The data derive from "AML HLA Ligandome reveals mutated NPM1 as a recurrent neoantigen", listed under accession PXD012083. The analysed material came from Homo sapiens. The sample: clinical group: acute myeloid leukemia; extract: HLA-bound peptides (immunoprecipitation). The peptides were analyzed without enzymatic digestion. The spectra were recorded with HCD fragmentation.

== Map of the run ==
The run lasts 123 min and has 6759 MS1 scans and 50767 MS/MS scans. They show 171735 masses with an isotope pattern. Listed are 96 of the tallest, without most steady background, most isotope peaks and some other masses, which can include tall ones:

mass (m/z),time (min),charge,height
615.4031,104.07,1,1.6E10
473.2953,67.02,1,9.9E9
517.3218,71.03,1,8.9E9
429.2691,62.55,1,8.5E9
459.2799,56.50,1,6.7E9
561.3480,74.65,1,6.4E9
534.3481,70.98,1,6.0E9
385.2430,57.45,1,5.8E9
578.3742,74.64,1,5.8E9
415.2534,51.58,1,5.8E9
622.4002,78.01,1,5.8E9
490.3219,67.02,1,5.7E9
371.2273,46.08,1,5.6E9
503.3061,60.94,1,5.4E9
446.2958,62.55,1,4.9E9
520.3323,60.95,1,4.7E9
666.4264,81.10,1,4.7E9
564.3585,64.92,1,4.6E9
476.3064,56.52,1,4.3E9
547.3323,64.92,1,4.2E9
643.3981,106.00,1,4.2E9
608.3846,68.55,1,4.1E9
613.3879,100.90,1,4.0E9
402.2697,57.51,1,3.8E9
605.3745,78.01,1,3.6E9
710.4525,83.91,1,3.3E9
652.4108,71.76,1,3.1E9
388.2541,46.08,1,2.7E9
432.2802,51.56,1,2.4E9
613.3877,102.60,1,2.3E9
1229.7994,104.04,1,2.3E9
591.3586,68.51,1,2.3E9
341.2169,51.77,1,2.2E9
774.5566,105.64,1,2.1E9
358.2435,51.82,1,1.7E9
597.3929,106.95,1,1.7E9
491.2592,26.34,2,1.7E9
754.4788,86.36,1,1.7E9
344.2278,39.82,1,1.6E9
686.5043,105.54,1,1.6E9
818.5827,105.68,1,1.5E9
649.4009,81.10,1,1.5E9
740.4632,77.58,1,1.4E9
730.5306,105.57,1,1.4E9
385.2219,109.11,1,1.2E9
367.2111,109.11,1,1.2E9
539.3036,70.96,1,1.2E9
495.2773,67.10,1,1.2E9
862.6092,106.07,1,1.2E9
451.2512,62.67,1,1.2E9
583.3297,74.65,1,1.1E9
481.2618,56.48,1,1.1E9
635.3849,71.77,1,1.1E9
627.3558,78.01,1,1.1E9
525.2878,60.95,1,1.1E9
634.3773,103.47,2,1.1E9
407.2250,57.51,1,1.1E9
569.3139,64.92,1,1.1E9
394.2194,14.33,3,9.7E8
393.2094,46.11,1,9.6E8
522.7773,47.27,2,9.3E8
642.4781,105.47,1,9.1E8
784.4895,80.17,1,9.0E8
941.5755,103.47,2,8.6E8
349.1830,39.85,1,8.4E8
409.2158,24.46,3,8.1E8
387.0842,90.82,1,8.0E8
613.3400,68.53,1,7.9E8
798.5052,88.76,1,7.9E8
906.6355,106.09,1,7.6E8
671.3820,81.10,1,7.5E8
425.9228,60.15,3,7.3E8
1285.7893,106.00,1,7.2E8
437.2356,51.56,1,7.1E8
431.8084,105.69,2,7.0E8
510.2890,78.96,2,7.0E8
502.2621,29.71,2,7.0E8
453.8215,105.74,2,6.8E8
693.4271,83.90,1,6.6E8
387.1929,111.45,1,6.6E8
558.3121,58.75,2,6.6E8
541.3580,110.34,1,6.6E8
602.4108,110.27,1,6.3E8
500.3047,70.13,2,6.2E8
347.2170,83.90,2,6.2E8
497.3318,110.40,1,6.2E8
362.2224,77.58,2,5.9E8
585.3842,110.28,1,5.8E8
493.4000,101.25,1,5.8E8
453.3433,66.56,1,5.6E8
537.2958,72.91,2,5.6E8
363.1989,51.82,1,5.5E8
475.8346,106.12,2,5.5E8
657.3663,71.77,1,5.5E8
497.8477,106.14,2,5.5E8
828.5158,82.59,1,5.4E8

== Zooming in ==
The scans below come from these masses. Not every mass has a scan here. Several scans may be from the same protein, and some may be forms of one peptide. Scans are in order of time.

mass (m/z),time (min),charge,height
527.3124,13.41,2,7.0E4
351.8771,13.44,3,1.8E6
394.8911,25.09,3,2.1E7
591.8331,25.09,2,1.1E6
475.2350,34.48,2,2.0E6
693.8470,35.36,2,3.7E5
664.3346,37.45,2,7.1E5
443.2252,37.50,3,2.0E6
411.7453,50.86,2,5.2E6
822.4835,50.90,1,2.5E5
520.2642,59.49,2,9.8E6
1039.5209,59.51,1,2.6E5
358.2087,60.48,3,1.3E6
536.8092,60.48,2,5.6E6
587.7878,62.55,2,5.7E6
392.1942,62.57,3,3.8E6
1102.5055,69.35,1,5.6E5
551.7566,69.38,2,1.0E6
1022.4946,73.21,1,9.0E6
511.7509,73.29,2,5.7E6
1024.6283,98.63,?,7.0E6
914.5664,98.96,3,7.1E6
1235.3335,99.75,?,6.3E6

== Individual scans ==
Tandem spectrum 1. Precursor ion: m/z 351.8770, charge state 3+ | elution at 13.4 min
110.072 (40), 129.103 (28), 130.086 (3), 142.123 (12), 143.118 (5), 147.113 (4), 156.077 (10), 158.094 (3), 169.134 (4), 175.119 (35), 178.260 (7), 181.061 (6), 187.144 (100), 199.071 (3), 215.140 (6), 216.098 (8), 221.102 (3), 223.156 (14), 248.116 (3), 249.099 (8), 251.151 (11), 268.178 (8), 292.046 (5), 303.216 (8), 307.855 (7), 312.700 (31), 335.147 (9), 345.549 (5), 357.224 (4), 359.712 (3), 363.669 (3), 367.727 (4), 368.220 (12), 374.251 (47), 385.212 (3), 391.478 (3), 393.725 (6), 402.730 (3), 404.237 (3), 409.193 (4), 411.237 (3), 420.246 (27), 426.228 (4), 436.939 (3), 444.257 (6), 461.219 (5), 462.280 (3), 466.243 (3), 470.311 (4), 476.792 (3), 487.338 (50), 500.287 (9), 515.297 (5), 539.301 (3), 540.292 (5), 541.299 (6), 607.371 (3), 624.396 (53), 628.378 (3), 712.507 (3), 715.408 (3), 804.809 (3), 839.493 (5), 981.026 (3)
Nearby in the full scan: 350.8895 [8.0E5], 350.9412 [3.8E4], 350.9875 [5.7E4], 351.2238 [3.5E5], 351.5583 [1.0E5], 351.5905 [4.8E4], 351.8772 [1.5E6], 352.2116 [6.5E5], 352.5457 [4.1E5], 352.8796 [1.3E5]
Leading candidate: TISQHIAKR (0.99)
Source protein: Globoside alpha-1,3-N-acetylgalactosaminyltransferase 1 (GBGT1, Q8N5D6)
Peak annotations: 110.072 -> Imm-H, 158.094 -> y1-NH3, 175.119 -> y1, 187.144 -> a2, 215.140 -> b2, 216.098 -> int. SQ, 223.156 -> int. HI-CO, 251.151 -> int. HI, 303.216 -> y2, 312.700 -> y5(2+), 357.224 -> y3-NH3, 368.220 -> y6-NH3(2+), 374.251 -> y3, 411.237 -> y7-H2O(2+), 420.246 -> y7(2+), 466.243 -> int. ISQH, 470.311 -> y4-NH3, 476.792 -> y8(2+), 487.338 -> y4, 607.371 -> y5-NH3, 624.396 -> y5, 839.493 -> y7

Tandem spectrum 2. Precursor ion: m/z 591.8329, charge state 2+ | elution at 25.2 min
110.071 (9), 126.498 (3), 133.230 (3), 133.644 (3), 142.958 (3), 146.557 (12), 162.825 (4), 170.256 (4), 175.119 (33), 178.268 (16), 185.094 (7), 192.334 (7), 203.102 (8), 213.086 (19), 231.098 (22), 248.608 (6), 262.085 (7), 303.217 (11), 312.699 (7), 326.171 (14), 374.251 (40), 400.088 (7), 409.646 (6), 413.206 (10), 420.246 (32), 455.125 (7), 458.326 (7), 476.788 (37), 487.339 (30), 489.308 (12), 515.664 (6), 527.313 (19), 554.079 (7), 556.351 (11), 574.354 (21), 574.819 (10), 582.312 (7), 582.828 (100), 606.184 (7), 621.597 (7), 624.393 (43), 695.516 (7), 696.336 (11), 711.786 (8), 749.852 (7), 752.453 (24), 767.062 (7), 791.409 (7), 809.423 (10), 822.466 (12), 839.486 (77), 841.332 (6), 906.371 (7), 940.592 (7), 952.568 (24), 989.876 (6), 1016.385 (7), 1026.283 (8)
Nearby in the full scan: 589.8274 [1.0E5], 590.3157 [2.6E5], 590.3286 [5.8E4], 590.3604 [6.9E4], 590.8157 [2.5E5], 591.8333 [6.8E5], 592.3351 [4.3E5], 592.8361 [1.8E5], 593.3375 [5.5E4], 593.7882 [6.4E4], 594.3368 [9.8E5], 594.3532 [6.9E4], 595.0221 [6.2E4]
Relative to scan 1, this peptide measures about 129.04 Da heavier. Recurring here: scan 1's y2, y3, y4, y5, y5(2+), y7, y7(2+) and y8(2+).
Leading candidate: ETISQHIAKR (0.99)
Source protein: Globoside alpha-1,3-N-acetylgalactosaminyltransferase 1 (GBGT1, Q8N5D6)
Peak annotations: 110.071 -> Imm-H, 175.119 -> y1, 203.102 -> a2, 213.086 -> b2-H2O, 231.098 -> b2, 303.217 -> y2, 312.699 -> y5(2+), 326.171 -> b3-H2O, 374.251 -> y3, 413.206 -> b4-H2O, 420.246 -> y7(2+), 476.788 -> y8(2+), 487.339 -> y4, 527.313 -> y9(2+), 582.828 -> parent-H2O(2+), 624.393 -> y5, 696.336 -> b6, 752.453 -> y6, 791.409 -> b7-H2O, 809.423 -> b7, 822.466 -> y7-NH3, 839.486 -> y7, 952.568 -> y8

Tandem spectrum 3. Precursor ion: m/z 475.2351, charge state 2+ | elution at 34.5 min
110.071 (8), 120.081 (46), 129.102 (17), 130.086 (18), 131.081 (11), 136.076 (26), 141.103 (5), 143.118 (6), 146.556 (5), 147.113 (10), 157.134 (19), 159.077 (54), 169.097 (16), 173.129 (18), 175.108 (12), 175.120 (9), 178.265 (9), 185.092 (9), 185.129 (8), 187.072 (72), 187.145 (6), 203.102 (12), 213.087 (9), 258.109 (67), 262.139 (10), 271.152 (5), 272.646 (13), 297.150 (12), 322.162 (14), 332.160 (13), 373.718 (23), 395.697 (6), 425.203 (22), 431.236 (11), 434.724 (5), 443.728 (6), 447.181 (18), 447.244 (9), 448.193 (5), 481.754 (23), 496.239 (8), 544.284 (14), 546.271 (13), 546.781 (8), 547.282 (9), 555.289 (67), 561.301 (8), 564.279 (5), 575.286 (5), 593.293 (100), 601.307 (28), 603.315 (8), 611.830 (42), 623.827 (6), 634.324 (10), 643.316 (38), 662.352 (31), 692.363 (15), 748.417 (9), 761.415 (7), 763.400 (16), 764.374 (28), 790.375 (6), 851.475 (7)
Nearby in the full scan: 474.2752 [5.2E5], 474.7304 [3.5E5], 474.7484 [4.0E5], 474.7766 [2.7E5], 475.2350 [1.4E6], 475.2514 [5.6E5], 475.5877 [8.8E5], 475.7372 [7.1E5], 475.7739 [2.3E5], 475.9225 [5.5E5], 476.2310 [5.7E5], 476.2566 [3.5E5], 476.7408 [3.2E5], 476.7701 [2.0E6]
Leading candidate: DAAVPAYDK (0.99)
Source protein: Syntaxin-binding protein 2 (STXBP2, Q15833)
Peak annotations: 129.102 -> y1-H2O, 130.086 -> y1-NH3, 136.076 -> Imm-Y, 147.113 -> y1, 159.077 -> a2, 187.072 -> b2, 258.109 -> b3, 262.139 -> y2, 297.150 -> y5(2+), 332.160 -> int. PAY, 425.203 -> y3, 496.239 -> y4, 575.286 -> y5-H2O, 593.293 -> y5, 692.363 -> y6, 763.400 -> y7

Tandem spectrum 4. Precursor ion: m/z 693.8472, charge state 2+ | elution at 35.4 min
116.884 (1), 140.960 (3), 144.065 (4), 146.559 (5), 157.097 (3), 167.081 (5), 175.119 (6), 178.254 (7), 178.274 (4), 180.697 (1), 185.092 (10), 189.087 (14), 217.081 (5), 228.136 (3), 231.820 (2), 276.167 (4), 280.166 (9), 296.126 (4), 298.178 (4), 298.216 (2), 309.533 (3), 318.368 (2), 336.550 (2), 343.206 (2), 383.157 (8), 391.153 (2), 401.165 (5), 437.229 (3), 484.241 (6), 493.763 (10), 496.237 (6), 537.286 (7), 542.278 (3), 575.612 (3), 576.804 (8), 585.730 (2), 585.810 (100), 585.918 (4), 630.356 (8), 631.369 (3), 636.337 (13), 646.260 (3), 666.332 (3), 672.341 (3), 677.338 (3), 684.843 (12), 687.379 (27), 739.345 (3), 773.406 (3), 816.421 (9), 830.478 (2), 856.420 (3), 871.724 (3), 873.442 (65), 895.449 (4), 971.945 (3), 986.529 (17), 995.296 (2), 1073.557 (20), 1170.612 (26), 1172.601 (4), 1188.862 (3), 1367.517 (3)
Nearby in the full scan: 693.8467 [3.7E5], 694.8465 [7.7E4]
Leading candidate: DTPSLGEGPEKTR (0.99)
Source protein: Syntaxin-binding protein 2 (STXBP2, Q15833)
Peak annotations: 157.097 -> int. PS-CO, 167.081 -> int. PS-H2O, 175.119 -> y1, 185.092 -> int. PS, 189.087 -> a2, 217.081 -> b2, 276.167 -> y2, 280.166 -> int. PSL-H2O, 296.126 -> b3-H2O, 298.178 -> int. PSL, 383.157 -> b4-H2O, 401.165 -> b4, 437.229 -> y8(2+), 484.241 -> int. PSLGE, 493.763 -> y9(2+), 496.237 -> b5-H2O, 537.286 -> y10(2+), 576.804 -> y11-H2O(2+), 585.810 -> y11(2+), 630.356 -> y5, 636.337 -> y12(2+), 684.843 -> parent-H2O(2+), 687.379 -> y6, 816.421 -> y7, 856.420 -> y8-NH3, 873.442 -> y8, 986.529 -> y9, 1073.557 -> y10, 1170.612 -> y11

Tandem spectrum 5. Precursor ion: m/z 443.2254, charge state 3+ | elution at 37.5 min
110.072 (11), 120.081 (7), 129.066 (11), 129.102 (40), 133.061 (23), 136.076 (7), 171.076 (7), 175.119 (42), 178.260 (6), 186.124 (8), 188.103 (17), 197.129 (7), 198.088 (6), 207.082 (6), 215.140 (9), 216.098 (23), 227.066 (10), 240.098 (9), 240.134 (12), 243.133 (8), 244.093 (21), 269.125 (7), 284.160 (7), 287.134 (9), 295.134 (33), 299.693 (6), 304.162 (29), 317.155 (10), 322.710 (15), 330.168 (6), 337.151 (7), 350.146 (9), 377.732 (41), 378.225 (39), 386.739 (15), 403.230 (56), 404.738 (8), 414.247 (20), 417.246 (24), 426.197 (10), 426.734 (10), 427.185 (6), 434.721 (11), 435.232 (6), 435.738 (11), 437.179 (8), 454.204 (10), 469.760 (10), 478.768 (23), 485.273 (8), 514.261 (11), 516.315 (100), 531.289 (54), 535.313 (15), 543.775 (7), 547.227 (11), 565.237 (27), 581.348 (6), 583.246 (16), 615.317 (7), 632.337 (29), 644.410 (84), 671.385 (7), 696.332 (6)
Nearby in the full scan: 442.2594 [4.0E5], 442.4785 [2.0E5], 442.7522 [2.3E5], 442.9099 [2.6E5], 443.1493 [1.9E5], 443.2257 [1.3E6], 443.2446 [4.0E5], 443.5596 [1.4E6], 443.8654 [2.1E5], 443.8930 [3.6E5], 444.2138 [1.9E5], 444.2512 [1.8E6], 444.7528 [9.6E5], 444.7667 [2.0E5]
Leading candidate: ETHSQLTNLER (0.99)
Source protein: Intraflagellar transport protein 74 homolog (IFT74, Q96LB3)
Peak annotations: 110.072 -> Imm-H, 175.119 -> y1, 287.134 -> y2-NH3, 304.162 -> y2, 350.146 -> b3-H2O, 417.246 -> y3, 437.179 -> b4-H2O, 454.204 -> int. THSQ, 514.261 -> y4-NH3, 531.289 -> y4, 565.237 -> b5-H2O, 583.246 -> b5, 632.337 -> y5, 696.332 -> b6

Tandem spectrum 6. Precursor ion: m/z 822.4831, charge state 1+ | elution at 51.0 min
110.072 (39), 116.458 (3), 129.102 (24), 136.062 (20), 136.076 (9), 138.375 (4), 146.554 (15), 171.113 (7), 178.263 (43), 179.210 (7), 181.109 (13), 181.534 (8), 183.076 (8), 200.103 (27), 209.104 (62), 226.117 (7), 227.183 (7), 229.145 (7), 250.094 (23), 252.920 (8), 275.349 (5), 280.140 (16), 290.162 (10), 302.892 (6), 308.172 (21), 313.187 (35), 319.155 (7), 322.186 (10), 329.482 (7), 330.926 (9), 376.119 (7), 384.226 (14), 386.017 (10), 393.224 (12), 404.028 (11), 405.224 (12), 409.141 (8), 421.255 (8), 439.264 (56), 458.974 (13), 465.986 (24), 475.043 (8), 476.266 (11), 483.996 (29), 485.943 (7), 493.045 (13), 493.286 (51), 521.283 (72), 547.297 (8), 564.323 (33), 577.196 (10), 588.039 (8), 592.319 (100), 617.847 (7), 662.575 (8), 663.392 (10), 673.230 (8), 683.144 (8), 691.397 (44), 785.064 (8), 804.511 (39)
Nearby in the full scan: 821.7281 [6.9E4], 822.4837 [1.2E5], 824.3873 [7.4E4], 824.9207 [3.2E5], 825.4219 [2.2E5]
Leading candidate: AQLAHAVL (0.98)
Source protein: Syntaxin-binding protein 2 (STXBP2, Q15833)
Peak annotations: 110.072 -> Imm-H, 200.103 -> b2, 280.140 -> int. AHA, 308.172 -> int. HAV, 313.187 -> b3, 322.186 -> int. LAH, 384.226 -> b4, 393.224 -> int. LAHA, 421.255 -> y4-H2O, 439.264 -> y4, 493.286 -> a5, 521.283 -> b5, 564.323 -> a6, 592.319 -> b6, 663.392 -> a7, 691.397 -> b7

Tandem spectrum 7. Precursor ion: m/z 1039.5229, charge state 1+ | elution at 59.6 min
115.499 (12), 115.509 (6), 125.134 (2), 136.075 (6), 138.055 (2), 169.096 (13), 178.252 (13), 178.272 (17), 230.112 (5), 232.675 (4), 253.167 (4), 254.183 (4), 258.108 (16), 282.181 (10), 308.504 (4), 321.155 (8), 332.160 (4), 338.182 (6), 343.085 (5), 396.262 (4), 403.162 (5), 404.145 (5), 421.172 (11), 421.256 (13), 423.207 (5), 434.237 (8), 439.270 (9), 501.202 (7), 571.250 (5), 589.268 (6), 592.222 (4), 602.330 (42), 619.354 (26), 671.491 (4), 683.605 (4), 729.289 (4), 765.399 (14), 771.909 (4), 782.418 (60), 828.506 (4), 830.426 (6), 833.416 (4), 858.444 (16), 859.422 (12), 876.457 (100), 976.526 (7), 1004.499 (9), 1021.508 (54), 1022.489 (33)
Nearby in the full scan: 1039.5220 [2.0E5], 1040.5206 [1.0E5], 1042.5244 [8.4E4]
Leading candidate: QEYPAIRY (0.99)
Source protein: Syntaxin-binding protein 2 (STXBP2, Q15833)
Peak annotations: 136.075 -> Imm-Y, 169.096 -> int. PA, 230.112 -> a2, 258.108 -> b2, 282.181 -> int. PAI, 332.160 -> int. YPA, 338.182 -> y2, 421.172 -> b3, 501.202 -> b4-NH3, 571.250 -> b5-H2O, 602.330 -> y5-NH3, 619.354 -> y5, 765.399 -> y6-NH3, 782.418 -> y6, 858.444 -> b7, 1021.508 -> parent-H2O, 1022.489 -> parent-NH3

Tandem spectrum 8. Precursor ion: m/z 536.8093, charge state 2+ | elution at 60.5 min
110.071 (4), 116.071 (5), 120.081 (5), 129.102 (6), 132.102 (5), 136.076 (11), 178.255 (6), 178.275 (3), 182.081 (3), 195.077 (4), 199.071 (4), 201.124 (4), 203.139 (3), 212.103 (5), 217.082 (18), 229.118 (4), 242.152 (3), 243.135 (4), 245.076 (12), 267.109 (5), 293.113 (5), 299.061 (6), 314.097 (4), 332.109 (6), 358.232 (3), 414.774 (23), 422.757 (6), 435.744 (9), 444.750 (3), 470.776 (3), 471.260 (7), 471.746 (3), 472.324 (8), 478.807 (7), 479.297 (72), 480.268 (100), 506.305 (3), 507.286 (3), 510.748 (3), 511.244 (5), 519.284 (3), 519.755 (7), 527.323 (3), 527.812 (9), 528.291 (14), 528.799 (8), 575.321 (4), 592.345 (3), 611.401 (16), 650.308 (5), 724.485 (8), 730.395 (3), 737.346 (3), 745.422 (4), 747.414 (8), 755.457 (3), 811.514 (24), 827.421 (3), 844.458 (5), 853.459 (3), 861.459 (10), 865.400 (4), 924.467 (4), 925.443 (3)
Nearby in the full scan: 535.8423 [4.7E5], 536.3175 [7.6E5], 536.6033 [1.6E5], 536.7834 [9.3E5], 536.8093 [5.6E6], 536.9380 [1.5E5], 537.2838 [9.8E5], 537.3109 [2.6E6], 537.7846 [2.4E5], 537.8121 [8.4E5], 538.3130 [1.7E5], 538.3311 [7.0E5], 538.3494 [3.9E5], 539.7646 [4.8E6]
Leading candidate: DESIRLRAL (0.99)
Source protein: AP-3 complex subunit delta-1 (AP3D1, O14617)
Peak annotations: 132.102 -> y1, 201.124 -> int. SI, 203.139 -> y2, 217.082 -> a2, 245.076 -> b2, 314.097 -> b3-H2O, 332.109 -> b3, 414.774 -> y7(2+), 435.744 -> b7(2+), 470.776 -> y8-NH3(2+), 471.260 -> b8(2+), 472.324 -> y4, 479.297 -> y8(2+), 528.291 -> parent-NH3(2+), 611.401 -> y5-NH3, 724.485 -> y6-NH3, 811.514 -> y7-NH3, 853.459 -> b7-NH3

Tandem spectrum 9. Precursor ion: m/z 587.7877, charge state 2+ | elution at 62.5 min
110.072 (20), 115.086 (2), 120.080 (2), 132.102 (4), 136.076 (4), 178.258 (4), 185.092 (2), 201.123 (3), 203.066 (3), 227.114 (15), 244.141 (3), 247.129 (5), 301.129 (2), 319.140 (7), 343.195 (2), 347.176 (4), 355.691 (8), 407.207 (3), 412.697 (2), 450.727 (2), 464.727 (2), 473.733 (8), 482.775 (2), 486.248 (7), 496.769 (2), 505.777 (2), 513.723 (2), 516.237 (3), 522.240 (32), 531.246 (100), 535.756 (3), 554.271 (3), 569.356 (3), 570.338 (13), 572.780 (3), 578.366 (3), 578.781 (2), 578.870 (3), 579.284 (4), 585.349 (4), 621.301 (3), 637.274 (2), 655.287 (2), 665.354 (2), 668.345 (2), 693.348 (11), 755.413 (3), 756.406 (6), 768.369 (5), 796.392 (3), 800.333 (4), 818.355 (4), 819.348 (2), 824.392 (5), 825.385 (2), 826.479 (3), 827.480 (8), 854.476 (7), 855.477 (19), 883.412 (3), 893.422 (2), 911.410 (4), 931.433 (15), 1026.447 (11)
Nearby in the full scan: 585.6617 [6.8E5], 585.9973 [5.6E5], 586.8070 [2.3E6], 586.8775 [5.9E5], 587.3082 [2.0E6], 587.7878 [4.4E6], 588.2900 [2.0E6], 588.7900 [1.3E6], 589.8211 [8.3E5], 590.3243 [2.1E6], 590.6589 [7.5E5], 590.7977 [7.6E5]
Leading candidate: SRYFRMSDI (0.99)
Source protein: Trichoplein keratin filament-binding protein (TCHP, Q9BT92)
Peak annotations: 120.080 -> Imm-F, 132.102 -> y1, 136.076 -> Imm-Y, 227.114 -> b2-NH3, 244.141 -> b2, 247.129 -> y2, 347.176 -> b5-NH3(2+), 355.691 -> b5(2+), 407.207 -> b3, 412.697 -> b6-NH3(2+), 464.727 -> b7(2+), 513.723 -> b8-NH3(2+), 522.240 -> b8(2+), 535.756 -> y8-NH3(2+), 554.271 -> b4, 578.781 -> parent-H2O(2+), 621.301 -> y5, 693.348 -> b5-NH3, 768.369 -> y6, 824.392 -> b6-NH3, 931.433 -> y7, 1026.447 -> b8-NH3

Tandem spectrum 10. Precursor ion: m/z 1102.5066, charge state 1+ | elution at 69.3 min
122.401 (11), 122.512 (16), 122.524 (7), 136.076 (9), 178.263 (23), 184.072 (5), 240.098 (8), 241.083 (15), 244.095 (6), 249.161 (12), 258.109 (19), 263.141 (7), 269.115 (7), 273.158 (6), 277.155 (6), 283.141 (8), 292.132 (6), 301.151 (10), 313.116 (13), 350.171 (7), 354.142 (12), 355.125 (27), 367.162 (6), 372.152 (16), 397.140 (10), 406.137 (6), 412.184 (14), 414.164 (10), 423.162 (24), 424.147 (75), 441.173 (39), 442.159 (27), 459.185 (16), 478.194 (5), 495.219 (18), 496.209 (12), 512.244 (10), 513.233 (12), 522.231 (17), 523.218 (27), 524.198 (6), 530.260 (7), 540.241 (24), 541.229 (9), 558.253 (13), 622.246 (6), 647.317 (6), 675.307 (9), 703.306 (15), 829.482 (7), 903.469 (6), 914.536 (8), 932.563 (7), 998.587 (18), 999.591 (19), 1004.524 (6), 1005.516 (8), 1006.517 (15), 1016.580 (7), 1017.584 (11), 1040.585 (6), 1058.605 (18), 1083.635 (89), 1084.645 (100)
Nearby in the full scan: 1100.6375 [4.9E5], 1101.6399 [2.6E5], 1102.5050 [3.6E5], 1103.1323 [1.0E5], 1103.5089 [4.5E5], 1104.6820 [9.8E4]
Leading candidate: QENSVYLSY (0.99)
Source protein: Intraflagellar transport protein 74 homolog (IFT74, Q96LB3)
Peak annotations: 136.076 -> Imm-Y, 258.109 -> b2, 269.115 -> y2, 372.152 -> b3, 441.173 -> b4-H2O, 442.159 -> b4-NH3, 459.185 -> b4, 530.260 -> a5, 540.241 -> b5-H2O, 541.229 -> b5-NH3, 558.253 -> b5, 703.306 -> b6-H2O

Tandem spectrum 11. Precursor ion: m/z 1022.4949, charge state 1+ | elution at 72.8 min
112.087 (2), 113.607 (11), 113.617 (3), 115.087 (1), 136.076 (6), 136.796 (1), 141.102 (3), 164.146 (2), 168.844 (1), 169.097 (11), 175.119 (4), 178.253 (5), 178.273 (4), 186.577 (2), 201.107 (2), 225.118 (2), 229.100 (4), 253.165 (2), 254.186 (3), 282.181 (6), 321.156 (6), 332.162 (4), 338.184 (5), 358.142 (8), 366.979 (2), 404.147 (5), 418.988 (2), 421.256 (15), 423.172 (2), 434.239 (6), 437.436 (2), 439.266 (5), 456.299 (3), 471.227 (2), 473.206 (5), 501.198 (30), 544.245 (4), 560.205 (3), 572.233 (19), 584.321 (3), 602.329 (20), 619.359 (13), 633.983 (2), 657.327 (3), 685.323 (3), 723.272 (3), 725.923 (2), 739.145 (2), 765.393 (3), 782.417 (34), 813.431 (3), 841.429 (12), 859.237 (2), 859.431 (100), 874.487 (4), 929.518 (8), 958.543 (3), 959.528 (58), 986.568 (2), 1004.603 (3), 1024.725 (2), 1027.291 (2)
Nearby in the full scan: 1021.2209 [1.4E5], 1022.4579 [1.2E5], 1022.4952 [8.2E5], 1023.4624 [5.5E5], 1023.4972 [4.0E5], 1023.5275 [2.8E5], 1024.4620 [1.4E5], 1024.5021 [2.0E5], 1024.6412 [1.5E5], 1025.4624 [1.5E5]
Compared with scan 7, the neutral mass is about 17.03 Da lighter. Shared peaks include that scan's y2, y5 and y6. Shifted by that mass: that scan's b3 to 404.147, b7 to 841.429.
Leading candidate: [-17.0265]-QEYPAIRY (0.99)
Source protein: Syntaxin-binding protein 2 (STXBP2, Q15833)
Peak annotations: 112.087 -> Imm-R-NH3, 136.076 -> Imm-Y, 282.181 -> int. PAI, 332.162 -> int. YPA, 338.184 -> y2, 404.147 -> b3, 473.206 -> a4, 501.198 -> b4, 544.245 -> a5, 572.233 -> b5, 602.329 -> y5-NH3, 619.359 -> y5, 657.327 -> a6, 685.323 -> b6, 765.393 -> y6-NH3, 782.417 -> y6, 813.431 -> a7, 841.429 -> b7

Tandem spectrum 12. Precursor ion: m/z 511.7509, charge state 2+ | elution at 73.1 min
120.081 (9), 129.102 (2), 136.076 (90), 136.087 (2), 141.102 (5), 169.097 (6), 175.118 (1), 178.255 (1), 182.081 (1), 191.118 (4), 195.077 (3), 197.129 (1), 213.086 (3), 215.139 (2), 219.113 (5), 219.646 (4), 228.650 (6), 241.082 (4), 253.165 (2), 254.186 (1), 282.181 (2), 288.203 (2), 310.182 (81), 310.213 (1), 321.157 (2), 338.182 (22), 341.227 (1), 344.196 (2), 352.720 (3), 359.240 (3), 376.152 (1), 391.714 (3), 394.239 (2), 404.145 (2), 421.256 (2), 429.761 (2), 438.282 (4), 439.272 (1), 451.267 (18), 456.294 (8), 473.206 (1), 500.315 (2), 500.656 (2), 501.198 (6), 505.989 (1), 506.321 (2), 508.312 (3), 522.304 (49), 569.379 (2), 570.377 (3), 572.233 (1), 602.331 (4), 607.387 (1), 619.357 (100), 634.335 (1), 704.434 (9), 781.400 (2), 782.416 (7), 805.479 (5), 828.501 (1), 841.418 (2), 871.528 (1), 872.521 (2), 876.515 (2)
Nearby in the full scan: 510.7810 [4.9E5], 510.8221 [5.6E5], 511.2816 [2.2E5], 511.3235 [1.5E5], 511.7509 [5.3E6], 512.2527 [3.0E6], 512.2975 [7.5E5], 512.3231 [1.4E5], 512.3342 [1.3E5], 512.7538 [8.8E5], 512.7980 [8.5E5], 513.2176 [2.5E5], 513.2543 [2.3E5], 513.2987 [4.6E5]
Same neutral mass as scan 11, at another charge and at about the same time. The peaks in common include that scan's b3, b4, b5, b7, y2, y5 and y6.
Leading candidate: [-17.0265]-QEYPAIRY (0.99)
Source protein: Syntaxin-binding protein 2 (STXBP2, Q15833)
Peak annotations: 136.076 -> Imm-Y, 141.102 -> int. PA-CO, 169.097 -> int. PA, 182.081 -> y1, 213.086 -> a2, 241.082 -> b2, 282.181 -> int. PAI, 310.182 -> y5(2+), 321.157 -> y2-NH3, 338.182 -> y2, 341.227 -> int. AIR, 376.152 -> a3, 391.714 -> y6(2+), 404.145 -> b3, 438.282 -> int. PAIR, 451.267 -> y3, 473.206 -> a4, 501.198 -> b4, 522.304 -> y4, 572.233 -> b5, 602.331 -> y5-NH3, 619.357 -> y5, 782.416 -> y6, 841.418 -> b7

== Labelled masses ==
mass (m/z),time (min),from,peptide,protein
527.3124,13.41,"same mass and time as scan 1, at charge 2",TISQHIAKR,GBGT1
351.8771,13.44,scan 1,TISQHIAKR,GBGT1
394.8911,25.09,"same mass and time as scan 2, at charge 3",ETISQHIAKR,GBGT1
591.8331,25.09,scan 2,ETISQHIAKR,GBGT1
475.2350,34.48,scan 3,DAAVPAYDK,STXBP2
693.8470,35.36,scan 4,DTPSLGEGPEKTR,STXBP2
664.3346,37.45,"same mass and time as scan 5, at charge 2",ETHSQLTNLER,IFT74
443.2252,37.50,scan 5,ETHSQLTNLER,IFT74
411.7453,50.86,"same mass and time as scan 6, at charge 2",AQLAHAVL,STXBP2
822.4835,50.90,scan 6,AQLAHAVL,STXBP2
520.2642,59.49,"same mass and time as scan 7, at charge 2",QEYPAIRY,STXBP2
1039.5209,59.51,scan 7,QEYPAIRY,STXBP2
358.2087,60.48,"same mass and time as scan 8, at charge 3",DESIRLRAL,AP3D1
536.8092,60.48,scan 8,DESIRLRAL,AP3D1
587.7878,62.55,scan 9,SRYFRMSDI,TCHP
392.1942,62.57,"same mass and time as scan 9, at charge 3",SRYFRMSDI,TCHP
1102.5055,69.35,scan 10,QENSVYLSY,IFT74
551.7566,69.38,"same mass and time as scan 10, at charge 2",QENSVYLSY,IFT74
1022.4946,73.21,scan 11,[-17.0265]-QEYPAIRY,STXBP2
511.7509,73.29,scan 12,[-17.0265]-QEYPAIRY,STXBP2
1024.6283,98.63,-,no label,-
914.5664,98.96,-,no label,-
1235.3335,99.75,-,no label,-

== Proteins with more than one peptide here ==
- Scans 1 and 2: 2 peptides of Globoside alpha-1,3-N-acetylgalactosaminyltransferase 1 (GBGT1, Q8N5D6). These scans cover residues 185-194 of its 347 residues.
- Scans 3, 4, 6, 7, 11 and 12: 4 peptides of Syntaxin-binding protein 2 (STXBP2, Q15833). These scans cover residues 184-191, 199-206, 215-227 and 395-403 of its 593 residues.
- Scans 5 and 10: 2 peptides of Intraflagellar transport protein 74 homolog (IFT74, Q96LB3). These scans cover residues 124-132 and 537-547 of its 600 residues.